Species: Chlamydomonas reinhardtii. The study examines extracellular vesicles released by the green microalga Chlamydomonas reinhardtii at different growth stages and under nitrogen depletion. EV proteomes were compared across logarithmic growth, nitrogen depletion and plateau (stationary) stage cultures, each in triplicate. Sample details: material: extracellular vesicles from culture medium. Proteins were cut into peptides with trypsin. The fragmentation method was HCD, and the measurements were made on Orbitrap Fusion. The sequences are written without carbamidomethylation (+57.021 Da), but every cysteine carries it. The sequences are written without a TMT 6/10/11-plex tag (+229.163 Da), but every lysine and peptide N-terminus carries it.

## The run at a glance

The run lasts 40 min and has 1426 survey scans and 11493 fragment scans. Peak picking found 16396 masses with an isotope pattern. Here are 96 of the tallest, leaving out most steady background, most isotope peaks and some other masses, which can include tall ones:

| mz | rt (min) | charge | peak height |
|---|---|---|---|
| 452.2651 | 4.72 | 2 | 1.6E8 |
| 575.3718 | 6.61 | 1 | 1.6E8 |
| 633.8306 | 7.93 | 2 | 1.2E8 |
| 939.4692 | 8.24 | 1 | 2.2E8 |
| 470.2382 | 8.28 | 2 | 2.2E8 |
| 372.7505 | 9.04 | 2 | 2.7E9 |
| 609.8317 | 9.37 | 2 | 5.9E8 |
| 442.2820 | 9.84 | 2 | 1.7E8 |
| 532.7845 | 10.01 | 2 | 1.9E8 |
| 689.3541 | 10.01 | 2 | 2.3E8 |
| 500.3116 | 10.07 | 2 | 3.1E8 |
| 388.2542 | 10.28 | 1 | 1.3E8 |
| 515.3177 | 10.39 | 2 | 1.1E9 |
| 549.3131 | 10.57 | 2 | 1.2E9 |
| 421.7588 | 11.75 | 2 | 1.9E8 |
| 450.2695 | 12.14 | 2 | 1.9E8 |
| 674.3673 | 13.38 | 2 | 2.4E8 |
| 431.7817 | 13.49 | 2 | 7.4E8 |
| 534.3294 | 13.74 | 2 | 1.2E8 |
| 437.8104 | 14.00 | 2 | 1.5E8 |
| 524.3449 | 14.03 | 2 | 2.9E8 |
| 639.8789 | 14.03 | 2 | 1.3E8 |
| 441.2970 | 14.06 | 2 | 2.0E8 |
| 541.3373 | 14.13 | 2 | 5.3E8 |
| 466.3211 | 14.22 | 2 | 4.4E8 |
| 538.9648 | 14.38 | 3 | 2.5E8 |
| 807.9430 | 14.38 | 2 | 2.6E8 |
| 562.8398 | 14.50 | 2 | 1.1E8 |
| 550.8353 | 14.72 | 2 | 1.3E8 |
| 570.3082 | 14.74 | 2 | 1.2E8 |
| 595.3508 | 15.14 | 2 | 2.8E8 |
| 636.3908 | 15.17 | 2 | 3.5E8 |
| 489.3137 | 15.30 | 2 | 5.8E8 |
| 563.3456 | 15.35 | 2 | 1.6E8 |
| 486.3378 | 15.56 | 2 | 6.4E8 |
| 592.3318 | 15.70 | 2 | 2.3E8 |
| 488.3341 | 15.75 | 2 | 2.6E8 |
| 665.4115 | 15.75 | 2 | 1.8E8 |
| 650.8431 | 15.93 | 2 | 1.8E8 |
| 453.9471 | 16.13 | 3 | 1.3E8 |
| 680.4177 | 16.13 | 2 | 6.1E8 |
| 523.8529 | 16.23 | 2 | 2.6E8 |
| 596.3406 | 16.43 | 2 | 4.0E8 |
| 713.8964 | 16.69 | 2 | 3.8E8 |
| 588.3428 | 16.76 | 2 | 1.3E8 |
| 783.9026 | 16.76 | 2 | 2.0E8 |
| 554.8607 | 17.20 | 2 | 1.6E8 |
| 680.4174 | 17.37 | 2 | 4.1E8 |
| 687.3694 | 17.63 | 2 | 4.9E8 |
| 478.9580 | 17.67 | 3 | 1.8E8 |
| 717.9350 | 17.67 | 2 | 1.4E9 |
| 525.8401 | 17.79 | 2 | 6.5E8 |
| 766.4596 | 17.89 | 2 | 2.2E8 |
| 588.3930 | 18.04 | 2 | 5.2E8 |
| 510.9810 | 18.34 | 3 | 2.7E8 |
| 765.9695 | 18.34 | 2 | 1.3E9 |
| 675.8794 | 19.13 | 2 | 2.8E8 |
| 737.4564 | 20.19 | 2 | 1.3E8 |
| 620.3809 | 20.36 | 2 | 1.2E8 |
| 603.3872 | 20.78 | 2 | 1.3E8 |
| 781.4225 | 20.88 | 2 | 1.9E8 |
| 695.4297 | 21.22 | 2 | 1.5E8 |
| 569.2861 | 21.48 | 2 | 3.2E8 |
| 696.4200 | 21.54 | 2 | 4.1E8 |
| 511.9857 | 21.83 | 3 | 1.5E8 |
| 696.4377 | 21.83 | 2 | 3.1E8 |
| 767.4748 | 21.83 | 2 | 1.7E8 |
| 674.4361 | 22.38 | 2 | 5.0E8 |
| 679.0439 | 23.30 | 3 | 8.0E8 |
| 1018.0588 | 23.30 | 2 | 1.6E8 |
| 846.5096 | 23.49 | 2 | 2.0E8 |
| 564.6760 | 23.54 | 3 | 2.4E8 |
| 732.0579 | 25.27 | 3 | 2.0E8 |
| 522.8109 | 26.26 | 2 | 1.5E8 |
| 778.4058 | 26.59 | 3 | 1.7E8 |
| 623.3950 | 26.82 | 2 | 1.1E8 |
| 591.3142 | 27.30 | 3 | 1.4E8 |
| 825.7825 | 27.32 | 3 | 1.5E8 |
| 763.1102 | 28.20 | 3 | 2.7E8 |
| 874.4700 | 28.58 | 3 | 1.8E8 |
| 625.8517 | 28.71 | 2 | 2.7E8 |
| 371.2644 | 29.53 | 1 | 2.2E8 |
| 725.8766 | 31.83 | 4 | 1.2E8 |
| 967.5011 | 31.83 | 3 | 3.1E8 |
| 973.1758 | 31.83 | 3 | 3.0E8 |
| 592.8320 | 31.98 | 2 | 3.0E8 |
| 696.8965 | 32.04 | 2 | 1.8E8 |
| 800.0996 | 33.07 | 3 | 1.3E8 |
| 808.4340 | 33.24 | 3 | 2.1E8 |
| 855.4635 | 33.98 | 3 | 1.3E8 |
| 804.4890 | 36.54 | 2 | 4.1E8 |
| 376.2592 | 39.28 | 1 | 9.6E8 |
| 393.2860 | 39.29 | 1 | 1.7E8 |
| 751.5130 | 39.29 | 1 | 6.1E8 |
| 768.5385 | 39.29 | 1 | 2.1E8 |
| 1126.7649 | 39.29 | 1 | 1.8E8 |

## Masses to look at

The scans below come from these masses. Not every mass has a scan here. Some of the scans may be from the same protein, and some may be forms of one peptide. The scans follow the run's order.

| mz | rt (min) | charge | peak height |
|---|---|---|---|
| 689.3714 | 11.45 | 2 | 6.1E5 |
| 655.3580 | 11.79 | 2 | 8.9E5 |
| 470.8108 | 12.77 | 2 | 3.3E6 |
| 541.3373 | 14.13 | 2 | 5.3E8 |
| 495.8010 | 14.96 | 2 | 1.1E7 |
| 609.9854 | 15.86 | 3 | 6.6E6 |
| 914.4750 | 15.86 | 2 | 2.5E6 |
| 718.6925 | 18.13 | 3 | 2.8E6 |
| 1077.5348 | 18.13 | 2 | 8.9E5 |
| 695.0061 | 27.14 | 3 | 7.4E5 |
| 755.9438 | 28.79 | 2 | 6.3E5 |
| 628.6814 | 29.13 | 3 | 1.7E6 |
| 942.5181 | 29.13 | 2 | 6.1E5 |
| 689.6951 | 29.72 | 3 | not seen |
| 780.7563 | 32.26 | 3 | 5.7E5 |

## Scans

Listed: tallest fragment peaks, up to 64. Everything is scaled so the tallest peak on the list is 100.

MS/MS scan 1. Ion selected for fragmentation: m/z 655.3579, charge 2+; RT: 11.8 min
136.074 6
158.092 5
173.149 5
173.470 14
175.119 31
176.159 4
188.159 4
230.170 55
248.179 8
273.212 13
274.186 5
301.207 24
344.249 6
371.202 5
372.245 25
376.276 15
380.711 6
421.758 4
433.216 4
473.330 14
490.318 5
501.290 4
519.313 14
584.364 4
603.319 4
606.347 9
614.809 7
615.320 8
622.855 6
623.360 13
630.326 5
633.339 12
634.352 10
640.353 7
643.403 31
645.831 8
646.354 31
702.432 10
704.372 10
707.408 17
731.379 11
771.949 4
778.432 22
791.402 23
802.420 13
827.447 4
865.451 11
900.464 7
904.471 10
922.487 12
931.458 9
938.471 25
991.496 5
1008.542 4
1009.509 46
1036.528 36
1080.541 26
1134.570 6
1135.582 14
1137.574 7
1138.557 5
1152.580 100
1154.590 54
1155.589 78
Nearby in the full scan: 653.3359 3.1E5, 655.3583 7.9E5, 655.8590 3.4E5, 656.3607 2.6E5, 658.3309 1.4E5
Proposed peptides:
- AAFSTASGNVR	confident, 99%
Source protein: Coatomer subunit zeta (CHLRE_12g561200v5, A8JHN4)
Labelled peaks:
| m/z | ion |
|---|---|
| 158.092 | y1-NH3 |
| 175.119 | y1 |
| 230.170 | cleaved tag |
| 273.212 | a1 |
| 274.186 | y2 |
| 301.207 | b1 |
| 344.249 | a2 |
| 371.202 | y3-NH3 |
| 372.245 | b2 |
| 519.313 | b3 |
| 603.319 | y6 |
| 606.347 | b4 |
| 646.354 | precursor-H2O++ |
| 704.372 | y7 |
| 778.432 | b6 |
| 791.402 | y8 |
| 904.471 | b8-H2O |
| 922.487 | b8 |
| 938.471 | y9 |
| 991.496 | y10-H2O |
| 1009.509 | y10 |
| 1036.528 | b9 |

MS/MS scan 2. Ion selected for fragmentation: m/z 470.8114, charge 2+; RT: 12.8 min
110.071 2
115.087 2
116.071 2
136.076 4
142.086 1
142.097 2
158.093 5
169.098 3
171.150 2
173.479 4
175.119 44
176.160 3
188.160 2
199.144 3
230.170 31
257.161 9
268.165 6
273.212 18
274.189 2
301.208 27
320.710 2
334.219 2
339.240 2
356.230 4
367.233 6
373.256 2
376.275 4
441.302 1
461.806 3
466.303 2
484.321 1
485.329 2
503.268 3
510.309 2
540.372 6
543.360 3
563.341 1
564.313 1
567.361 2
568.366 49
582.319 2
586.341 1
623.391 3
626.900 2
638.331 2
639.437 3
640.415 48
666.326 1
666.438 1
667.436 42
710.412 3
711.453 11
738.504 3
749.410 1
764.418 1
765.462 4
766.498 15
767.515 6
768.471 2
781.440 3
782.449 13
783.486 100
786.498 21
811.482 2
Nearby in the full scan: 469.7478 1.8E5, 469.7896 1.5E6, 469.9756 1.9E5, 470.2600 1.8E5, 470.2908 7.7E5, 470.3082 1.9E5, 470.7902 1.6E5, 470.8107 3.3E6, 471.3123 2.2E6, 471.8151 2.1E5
Proposed peptides:
- APAVVVR	tentative, 60%
Source protein: Peptidase S8/S53 domain-containing protein (CHLRE_09g406700v5, A0A2K3DFC3), if the peptide is right
Labelled peaks:
| m/z | ion |
|---|---|
| 158.093 | y1-NH3 |
| 169.098 | internal PA |
| 171.150 | internal VV-CO |
| 175.119 | y1 |
| 199.144 | internal VV |
| 230.170 | cleaved tag |
| 257.161 | y2-NH3 |
| 268.165 | internal PAV |
| 273.212 | a1 |
| 274.189 | y2 |
| 301.208 | b1 |
| 320.710 | y6++ |
| 356.230 | y3-NH3 |
| 367.233 | internal PAVV |
| 373.256 | y3 |
| 441.302 | a3 |
| 461.806 | precursor-H2O++ |
| 466.303 | internal PAVVV |
| 540.372 | a4 |
| 543.360 | y5 |
| 568.366 | b4 |
| 623.391 | y6-NH3 |
| 639.437 | a5 |
| 640.415 | y6 |
| 667.436 | b5 |
| 738.504 | a6 |
| 766.498 | b6 |

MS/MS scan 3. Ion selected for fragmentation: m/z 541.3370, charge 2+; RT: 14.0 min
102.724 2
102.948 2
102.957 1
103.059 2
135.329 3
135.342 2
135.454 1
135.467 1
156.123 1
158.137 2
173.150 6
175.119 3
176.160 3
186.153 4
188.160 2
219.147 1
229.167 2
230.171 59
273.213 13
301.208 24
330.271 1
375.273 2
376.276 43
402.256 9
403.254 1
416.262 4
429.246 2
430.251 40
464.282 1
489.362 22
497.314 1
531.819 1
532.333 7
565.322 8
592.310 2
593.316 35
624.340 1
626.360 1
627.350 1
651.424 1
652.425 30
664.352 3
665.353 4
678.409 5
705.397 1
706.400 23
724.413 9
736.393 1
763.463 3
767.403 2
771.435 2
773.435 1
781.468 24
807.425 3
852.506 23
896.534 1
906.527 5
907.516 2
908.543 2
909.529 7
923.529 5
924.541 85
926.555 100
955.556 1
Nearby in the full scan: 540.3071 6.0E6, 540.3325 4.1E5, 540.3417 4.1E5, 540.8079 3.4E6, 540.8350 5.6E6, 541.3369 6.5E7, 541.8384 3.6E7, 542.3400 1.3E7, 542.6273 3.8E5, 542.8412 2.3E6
Proposed peptides: unknown

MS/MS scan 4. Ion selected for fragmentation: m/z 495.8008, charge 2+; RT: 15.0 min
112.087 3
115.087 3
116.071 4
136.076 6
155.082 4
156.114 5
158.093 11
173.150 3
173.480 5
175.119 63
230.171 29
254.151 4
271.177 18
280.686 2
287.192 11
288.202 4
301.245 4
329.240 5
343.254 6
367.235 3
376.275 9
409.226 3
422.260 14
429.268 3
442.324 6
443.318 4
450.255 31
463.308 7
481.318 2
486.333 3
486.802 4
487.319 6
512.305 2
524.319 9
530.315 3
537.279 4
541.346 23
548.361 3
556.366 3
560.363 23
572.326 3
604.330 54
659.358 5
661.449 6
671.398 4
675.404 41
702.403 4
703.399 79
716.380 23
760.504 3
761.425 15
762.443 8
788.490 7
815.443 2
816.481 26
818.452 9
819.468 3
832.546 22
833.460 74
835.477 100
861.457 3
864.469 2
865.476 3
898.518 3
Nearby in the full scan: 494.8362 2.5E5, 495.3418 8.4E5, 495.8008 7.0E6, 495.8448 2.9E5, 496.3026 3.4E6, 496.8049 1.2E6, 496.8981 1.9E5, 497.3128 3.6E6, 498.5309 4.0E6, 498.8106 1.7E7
Proposed peptides:
- GYPGVLR	tentative, 40%
Source protein: Nicastrin (CHLRE_06g294400v5, A0A2K3DQH1), if the peptide is right
Labelled peaks:
| m/z | ion |
|---|---|
| 112.087 | immonium R-NH3 |
| 136.076 | immonium Y |
| 155.082 | internal PG |
| 158.093 | y1-NH3 |
| 175.119 | y1 |
| 230.171 | cleaved tag |
| 254.151 | internal PGV |
| 271.177 | y5++ |
| 287.192 | b1 |
| 288.202 | y2 |
| 367.235 | internal PGVL |
| 422.260 | a2 |
| 450.255 | b2 |
| 524.319 | y5-NH3 |
| 541.346 | y5 |
| 604.330 | b4 |
| 675.404 | a5 |
| 703.399 | b5 |
| 788.490 | a6 |
| 816.481 | b6 |

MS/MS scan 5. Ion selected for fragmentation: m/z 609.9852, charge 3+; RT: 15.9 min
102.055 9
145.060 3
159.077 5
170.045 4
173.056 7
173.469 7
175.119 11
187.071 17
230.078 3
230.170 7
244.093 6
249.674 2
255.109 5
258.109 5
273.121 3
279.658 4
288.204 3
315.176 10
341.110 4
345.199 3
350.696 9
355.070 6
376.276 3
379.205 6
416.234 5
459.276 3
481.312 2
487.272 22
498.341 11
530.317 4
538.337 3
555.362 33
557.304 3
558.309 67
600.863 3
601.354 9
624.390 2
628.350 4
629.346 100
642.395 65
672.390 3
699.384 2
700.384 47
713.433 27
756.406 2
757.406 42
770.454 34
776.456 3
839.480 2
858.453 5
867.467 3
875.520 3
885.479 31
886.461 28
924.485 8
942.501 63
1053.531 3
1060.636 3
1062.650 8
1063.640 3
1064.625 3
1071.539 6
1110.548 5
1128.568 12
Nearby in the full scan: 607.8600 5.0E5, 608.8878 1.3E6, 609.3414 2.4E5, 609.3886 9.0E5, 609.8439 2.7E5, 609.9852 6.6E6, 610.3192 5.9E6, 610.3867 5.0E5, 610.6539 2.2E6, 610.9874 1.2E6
Proposed peptides:
- DAAAAAGEGN(deam)GASGPLLR	confident, 99%
Source protein: PAS domain-containing protein (CHLRE_08g362100v5, A0A2K3DGM5)
Labelled peaks:
| m/z | ion |
|---|---|
| 102.055 | immonium E |
| 145.060 | internal SG |
| 159.077 | internal AS |
| 173.056 | internal GN(deam) |
| 175.119 | y1 |
| 187.071 | internal GE |
| 230.078 | internal GN(deam)G |
| 230.170 | cleaved tag |
| 244.093 | internal GEG |
| 249.674 | y4++ |
| 258.109 | internal AGE |
| 273.121 | internal GASG |
| 288.204 | y2 |
| 345.199 | b1 |
| 416.234 | b2 |
| 459.276 | a3 |
| 481.312 | y4-NH3 |
| 487.272 | b3 |
| 498.341 | y4 |
| 530.317 | a4 |
| 538.337 | y5-NH3 |
| 555.362 | y5 |
| 558.309 | b4 |
| 601.354 | a5 |
| 624.390 | y6-H2O |
| 629.346 | b5 |
| 642.395 | y6 |
| 672.390 | a6 |
| 700.384 | b6 |
| 713.433 | y7 |
| 757.406 | b7 |
| 770.454 | y8 |
| 867.467 | y9-H2O |
| 885.479 | y9 |
| 924.485 | y10-H2O |
| 942.501 | y10 |
| 1053.531 | y11-H2O |
| 1071.539 | y11 |
| 1110.548 | y12-H2O |
| 1128.568 | y12 |

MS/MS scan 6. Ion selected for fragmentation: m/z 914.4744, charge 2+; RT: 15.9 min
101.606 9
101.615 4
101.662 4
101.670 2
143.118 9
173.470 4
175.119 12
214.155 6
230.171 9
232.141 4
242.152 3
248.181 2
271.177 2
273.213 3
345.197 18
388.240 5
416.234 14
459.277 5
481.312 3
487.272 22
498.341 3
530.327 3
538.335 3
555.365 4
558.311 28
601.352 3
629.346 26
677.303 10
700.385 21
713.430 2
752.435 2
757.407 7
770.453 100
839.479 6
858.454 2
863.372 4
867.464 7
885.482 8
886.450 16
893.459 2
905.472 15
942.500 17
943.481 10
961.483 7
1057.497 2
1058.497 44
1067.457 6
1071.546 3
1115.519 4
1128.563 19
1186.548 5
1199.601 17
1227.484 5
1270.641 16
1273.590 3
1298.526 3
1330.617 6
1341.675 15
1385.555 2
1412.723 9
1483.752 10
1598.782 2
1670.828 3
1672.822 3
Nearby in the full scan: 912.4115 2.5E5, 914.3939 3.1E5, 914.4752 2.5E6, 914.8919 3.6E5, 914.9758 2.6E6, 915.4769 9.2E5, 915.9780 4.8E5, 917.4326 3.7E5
The same neutral mass as scan 5, at another charge and at about the same time. Shared peaks include that scan's y4, y5, y7, y8, y9, y10, y11 and y12.
Proposed peptides:
- DAAAAAGEGN(deam)GASGPLLR	confident, 99%
Source protein: PAS domain-containing protein (CHLRE_08g362100v5, A0A2K3DGM5)
Labelled peaks:
| m/z | ion |
|---|---|
| 175.119 | y1 |
| 230.171 | cleaved tag |
| 271.177 | y2-NH3 |
| 345.197 | b1 |
| 388.240 | a2 |
| 416.234 | b2 |
| 459.277 | a3 |
| 481.312 | y4-NH3 |
| 487.272 | b3 |
| 498.341 | y4 |
| 538.335 | y5-NH3 |
| 555.365 | y5 |
| 558.311 | b4 |
| 601.352 | a5 |
| 629.346 | b5 |
| 700.385 | b6 |
| 713.430 | y7 |
| 752.435 | y8-H2O |
| 757.407 | b7 |
| 770.453 | y8 |
| 858.454 | a8 |
| 867.464 | y9-H2O |
| 885.482 | y9 |
| 886.450 | b8 |
| 905.472 | precursor-H2O++ |
| 942.500 | y10 |
| 1058.497 | b10 |
| 1071.546 | y11 |
| 1115.519 | b11 |
| 1128.563 | y12 |
| 1186.548 | b12 |
| 1199.601 | y13 |
| 1270.641 | y14 |
| 1273.590 | b13 |
| 1330.617 | b14 |
| 1341.675 | y15 |
| 1412.723 | y16 |
| 1483.752 | y17 |

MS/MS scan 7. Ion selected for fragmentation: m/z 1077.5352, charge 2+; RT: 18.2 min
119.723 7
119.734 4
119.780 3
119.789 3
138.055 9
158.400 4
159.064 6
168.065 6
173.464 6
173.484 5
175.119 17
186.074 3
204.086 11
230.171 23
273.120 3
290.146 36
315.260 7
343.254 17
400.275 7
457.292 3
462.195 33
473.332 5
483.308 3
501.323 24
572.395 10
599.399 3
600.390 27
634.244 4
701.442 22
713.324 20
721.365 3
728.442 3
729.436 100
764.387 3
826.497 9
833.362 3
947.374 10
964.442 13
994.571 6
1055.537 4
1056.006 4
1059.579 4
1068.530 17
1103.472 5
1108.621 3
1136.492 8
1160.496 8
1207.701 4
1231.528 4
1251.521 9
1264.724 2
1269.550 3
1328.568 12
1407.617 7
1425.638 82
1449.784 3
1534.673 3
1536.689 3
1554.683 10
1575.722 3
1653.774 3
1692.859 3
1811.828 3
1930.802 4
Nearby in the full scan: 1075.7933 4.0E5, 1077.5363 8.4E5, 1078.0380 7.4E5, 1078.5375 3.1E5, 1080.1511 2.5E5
Proposed peptides:
- LGTVEPPAGGVGGGAAGDGDDR	confident, 99%
Source protein: PAS domain-containing protein (CHLRE_08g362100v5, A0A2K3DGM5)
Labelled peaks:
| m/z | ion |
|---|---|
| 175.119 | y1 |
| 230.171 | cleaved tag |
| 273.120 | y2-NH3 |
| 290.146 | y2 |
| 315.260 | a1 |
| 343.254 | b1 |
| 400.275 | b2 |
| 462.195 | y4 |
| 473.332 | a3 |
| 483.308 | b3-H2O |
| 501.323 | b3 |
| 572.395 | a4 |
| 600.390 | b4 |
| 634.244 | y6 |
| 701.442 | a5 |
| 713.324 | y17++ |
| 729.436 | b5 |
| 826.497 | b6 |
| 947.374 | y11 |
| 994.571 | b8 |
| 1068.530 | precursor-H2O++ |
| 1103.472 | y13 |
| 1108.621 | b10 |
| 1160.496 | y14 |
| 1207.701 | b11 |
| 1231.528 | y15 |
| 1264.724 | b12 |
| 1328.568 | y16 |
| 1407.617 | y17-H2O |
| 1425.638 | y17 |
| 1449.784 | b15 |
| 1536.689 | y18-H2O |
| 1554.683 | y18 |
| 1653.774 | y19 |
| 1692.859 | b18 |
| 1811.828 | y21 |

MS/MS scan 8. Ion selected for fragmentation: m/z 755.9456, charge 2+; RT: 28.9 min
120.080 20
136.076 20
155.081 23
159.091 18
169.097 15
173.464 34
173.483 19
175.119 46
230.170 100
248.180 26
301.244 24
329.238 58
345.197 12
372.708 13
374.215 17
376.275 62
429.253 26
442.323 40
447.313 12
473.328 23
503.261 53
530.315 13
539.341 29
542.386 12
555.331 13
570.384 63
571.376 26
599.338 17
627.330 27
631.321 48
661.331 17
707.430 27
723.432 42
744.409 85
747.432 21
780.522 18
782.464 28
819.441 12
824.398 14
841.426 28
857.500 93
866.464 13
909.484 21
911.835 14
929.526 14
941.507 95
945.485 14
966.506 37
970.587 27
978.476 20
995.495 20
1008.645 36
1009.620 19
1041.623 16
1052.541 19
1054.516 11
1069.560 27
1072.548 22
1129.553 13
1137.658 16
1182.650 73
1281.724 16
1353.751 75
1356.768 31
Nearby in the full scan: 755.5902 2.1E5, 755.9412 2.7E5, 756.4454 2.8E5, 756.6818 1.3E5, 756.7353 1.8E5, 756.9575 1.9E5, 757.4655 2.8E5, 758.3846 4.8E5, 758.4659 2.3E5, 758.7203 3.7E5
Proposed peptides:
- VLQPLLDEAGAR	fairly confident, 90%
Source protein: CCZ1/INTU/HSP4 first Longin domain-containing protein (CHLRE_07g327000v5, A0A2K3DJL1)
Labelled peaks:
| m/z | ion |
|---|---|
| 175.119 | y1 |
| 230.170 | cleaved tag |
| 301.244 | a1 |
| 329.238 | b1 |
| 374.215 | y4 |
| 442.323 | b2 |
| 503.261 | y5 |
| 542.386 | a3 |
| 570.384 | b3 |
| 747.432 | precursor-NH3++ |
| 780.522 | b5 |
| 941.507 | y9 |
| 1008.645 | b7 |
| 1052.541 | y10-NH3 |
| 1069.560 | y10 |
| 1137.658 | b8 |
| 1182.650 | y11 |

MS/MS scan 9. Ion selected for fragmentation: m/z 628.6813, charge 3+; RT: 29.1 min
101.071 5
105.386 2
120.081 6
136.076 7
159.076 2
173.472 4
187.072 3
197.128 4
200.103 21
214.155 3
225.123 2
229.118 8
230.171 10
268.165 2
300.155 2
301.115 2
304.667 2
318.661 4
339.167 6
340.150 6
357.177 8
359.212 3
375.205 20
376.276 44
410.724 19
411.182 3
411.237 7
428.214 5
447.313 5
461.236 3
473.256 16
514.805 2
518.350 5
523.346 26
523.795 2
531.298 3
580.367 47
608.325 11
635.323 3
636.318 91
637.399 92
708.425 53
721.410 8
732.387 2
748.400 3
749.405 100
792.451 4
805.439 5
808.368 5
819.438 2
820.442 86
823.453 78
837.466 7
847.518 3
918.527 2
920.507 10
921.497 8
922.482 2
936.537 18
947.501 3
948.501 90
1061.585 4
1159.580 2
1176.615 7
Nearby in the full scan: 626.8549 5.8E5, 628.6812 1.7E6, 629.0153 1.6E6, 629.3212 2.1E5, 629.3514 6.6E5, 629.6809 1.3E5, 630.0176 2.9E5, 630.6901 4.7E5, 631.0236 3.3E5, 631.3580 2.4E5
Proposed peptides:
- ENYLAQIDAGGFK	confident, 99%
Source protein: Uncharacterized protein (CHLRE_06g260950v5, A0A2K3DMQ6)
Labelled peaks:
| m/z | ion |
|---|---|
| 101.071 | immonium Q |
| 120.081 | immonium F |
| 136.076 | immonium Y |
| 159.076 | internal DA-CO |
| 187.072 | internal DA |
| 200.103 | internal AQ |
| 229.118 | internal ID |
| 230.171 | cleaved tag |
| 300.155 | internal IDA |
| 301.115 | internal DAGG |
| 357.177 | internal QID |
| 359.212 | b1 |
| 376.276 | y1 |
| 428.214 | internal AQID |
| 473.256 | b2 |
| 523.346 | y2 |
| 523.795 | y8-H2O++ |
| 580.367 | y3 |
| 608.325 | a3 |
| 636.318 | b3 |
| 708.425 | y5 |
| 721.410 | a4 |
| 749.405 | b4 |
| 792.451 | a5 |
| 805.439 | y6-H2O |
| 820.442 | b5 |
| 823.453 | y6 |
| 918.527 | y7-H2O |
| 920.507 | a6 |
| 936.537 | y7 |
| 948.501 | b6 |
| 1061.585 | b7 |
| 1159.580 | b8-NH3 |
| 1176.615 | b8 |

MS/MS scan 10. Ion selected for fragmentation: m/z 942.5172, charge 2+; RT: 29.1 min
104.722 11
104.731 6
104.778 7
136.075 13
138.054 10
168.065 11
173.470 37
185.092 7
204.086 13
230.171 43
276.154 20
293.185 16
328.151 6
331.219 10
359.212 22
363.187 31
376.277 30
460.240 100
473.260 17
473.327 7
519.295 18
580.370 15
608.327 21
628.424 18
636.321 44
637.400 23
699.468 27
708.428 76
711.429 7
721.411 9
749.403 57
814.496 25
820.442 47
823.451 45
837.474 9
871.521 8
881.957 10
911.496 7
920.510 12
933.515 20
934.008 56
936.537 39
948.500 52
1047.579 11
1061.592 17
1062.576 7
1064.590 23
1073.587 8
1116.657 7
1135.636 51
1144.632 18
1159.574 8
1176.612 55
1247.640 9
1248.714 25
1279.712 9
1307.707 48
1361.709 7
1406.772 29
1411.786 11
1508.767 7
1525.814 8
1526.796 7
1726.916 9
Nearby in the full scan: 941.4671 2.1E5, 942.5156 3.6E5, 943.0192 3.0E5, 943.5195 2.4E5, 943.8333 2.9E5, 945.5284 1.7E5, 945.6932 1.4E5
Same neutral mass as scan 9, in a different charge state and at about the same time. Recurring here: scan 9's b6, b7, b8, y1, y3, y5, y6 and y7.
Proposed peptides:
- ENYLAQIDAGGFK	confident, 99%
Source protein: Uncharacterized protein (CHLRE_06g260950v5, A0A2K3DMQ6)
Labelled peaks:
| m/z | ion |
|---|---|
| 136.075 | immonium Y |
| 230.171 | cleaved tag |
| 331.219 | a1 |
| 359.212 | b1 |
| 376.277 | y1 |
| 473.260 | b2 |
| 580.370 | y3 |
| 608.327 | a3 |
| 636.321 | b3 |
| 637.400 | y4 |
| 708.428 | y5 |
| 721.411 | a4 |
| 749.403 | b4 |
| 820.442 | b5 |
| 823.451 | y6 |
| 920.510 | a6 |
| 933.515 | precursor-H2O++ |
| 934.008 | precursor-NH3++ |
| 936.537 | y7 |
| 948.500 | b6 |
| 1047.579 | y8-NH3 |
| 1061.592 | b7 |
| 1064.590 | y8 |
| 1135.636 | y9 |
| 1159.574 | b8-NH3 |
| 1176.612 | b8 |
| 1247.640 | b9 |
| 1248.714 | y10 |
| 1361.709 | b11 |
| 1411.786 | y11 |
| 1508.767 | b12 |
| 1525.814 | y12 |

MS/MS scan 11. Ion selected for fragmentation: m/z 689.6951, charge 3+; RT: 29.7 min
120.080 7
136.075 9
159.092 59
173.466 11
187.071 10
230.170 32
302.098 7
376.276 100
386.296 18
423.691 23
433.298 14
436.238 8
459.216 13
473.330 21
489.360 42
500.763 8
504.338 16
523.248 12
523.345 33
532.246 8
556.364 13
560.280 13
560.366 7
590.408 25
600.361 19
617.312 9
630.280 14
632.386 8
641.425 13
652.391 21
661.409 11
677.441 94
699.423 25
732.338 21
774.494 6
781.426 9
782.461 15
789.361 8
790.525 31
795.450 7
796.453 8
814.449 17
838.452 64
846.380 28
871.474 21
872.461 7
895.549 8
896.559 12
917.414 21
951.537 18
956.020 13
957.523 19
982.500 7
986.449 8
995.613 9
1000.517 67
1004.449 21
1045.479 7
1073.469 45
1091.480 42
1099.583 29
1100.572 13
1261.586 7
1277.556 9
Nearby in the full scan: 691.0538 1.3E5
Proposed peptides:
- DSGAGN(deam)GGASSWLSTLK	confident, 99%
Source protein: PAS domain-containing protein (CHLRE_08g362100v5, A0A2K3DGM5)
Labelled peaks:
| m/z | ion |
|---|---|
| 159.092 | immonium W |
| 230.170 | cleaved tag |
| 376.276 | y1 |
| 489.360 | y2 |
| 590.408 | y3 |
| 617.312 | b5 |
| 677.441 | y4 |
| 732.338 | b6 |
| 789.361 | b7 |
| 790.525 | y5 |
| 846.380 | b8 |
| 917.414 | b9 |
| 1004.449 | b10 |
| 1073.469 | b11-H2O |
| 1091.480 | b11 |
| 1277.556 | b12 |

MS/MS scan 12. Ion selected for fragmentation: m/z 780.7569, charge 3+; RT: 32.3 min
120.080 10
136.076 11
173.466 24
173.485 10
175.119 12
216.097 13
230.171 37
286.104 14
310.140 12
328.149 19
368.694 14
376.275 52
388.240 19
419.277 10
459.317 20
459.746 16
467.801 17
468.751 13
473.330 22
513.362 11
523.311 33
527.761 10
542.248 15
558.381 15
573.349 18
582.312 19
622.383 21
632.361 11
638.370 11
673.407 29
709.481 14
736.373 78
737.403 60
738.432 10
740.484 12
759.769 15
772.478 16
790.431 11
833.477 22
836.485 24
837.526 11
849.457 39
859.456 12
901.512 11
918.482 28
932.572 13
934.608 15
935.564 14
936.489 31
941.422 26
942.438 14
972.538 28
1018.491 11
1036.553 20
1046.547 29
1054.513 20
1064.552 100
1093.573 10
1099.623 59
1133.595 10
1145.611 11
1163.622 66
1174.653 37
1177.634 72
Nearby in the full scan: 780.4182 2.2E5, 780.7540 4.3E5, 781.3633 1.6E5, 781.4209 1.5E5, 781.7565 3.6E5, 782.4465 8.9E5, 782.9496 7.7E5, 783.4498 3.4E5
Proposed peptides:
- ITEM(diox)LSQLPTEVDVM(ox)K	fairly confident, 90%
Source protein: PAS domain-containing protein (CHLRE_08g362100v5, A0A2K3DGM5)
Labelled peaks:
| m/z | ion |
|---|---|
| 216.097 | internal SQ |
| 230.171 | cleaved tag |
| 310.140 | internal PTE-H2O |
| 328.149 | internal PTE |
| 376.275 | y1 |
| 523.311 | y2 |
| 542.248 | internal PTEVD |
| 558.381 | y3-CH4SO |
| 573.349 | b3 |
| 582.312 | y8++ |
| 622.383 | y3 |
| 673.407 | y4-CH4SO |
| 736.373 | b4 |
| 737.403 | y4 |
| 772.478 | y5-CH4SO |
| 836.485 | y5 |
| 849.457 | b5 |
| 918.482 | b6-H2O |
| 936.489 | b6 |
| 1036.553 | a7 |
| 1046.547 | b7-H2O |
| 1064.552 | b7 |
| 1099.623 | y8-CH4SO |
| 1145.611 | y8-H2O |
| 1163.622 | y8 |
| 1177.634 | b8 |

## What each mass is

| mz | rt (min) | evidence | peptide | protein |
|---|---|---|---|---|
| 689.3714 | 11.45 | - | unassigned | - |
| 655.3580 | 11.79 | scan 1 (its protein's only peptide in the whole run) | AAFSTASGNVR | Coatomer subunit zeta (A8JHN4) (rests on one peptide) |
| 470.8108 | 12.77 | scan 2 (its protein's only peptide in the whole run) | APAVVVR (uncertain) | Peptidase S8/S53 domain-containing protein (A0A2K3DFC3), if the peptide is right (rests on one peptide) |
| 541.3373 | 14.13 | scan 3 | unassigned | - |
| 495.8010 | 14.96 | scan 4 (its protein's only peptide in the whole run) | GYPGVLR (only a guess) | Nicastrin (A0A2K3DQH1), if the peptide is right (rests on one peptide) |
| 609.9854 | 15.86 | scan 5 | DAAAAAGEGN(deam)GASGPLLR | PAS domain-containing protein (A0A2K3DGM5) |
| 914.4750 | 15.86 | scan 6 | DAAAAAGEGN(deam)GASGPLLR | PAS domain-containing protein (A0A2K3DGM5) |
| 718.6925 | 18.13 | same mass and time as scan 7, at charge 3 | LGTVEPPAGGVGGGAAGDGDDR | PAS domain-containing protein (A0A2K3DGM5) |
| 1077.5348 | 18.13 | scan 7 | LGTVEPPAGGVGGGAAGDGDDR | PAS domain-containing protein (A0A2K3DGM5) |
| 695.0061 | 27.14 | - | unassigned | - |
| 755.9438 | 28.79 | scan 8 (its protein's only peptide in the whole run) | VLQPLLDEAGAR | CCZ1/INTU/HSP4 first Longin domain-containing protein (A0A2K3DJL1) (rests on one peptide) |
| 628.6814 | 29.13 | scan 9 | ENYLAQIDAGGFK | Uncharacterized protein (A0A2K3DMQ6) |
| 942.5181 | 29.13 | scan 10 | ENYLAQIDAGGFK | Uncharacterized protein (A0A2K3DMQ6) |
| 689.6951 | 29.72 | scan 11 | DSGAGN(deam)GGASSWLSTLK | PAS domain-containing protein (A0A2K3DGM5) |
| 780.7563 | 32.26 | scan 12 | ITEM(diox)LSQLPTEVDVM(ox)K | PAS domain-containing protein (A0A2K3DGM5) |

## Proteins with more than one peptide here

- Scans 5, 6, 7, 11 and 12: 4 peptides of PAS domain-containing protein (CHLRE_08g362100v5, A0A2K3DGM5). These scans cover residues 2348-2365, 2372-2388, 2724-2739 and 2797-2818 of its 2848 residues.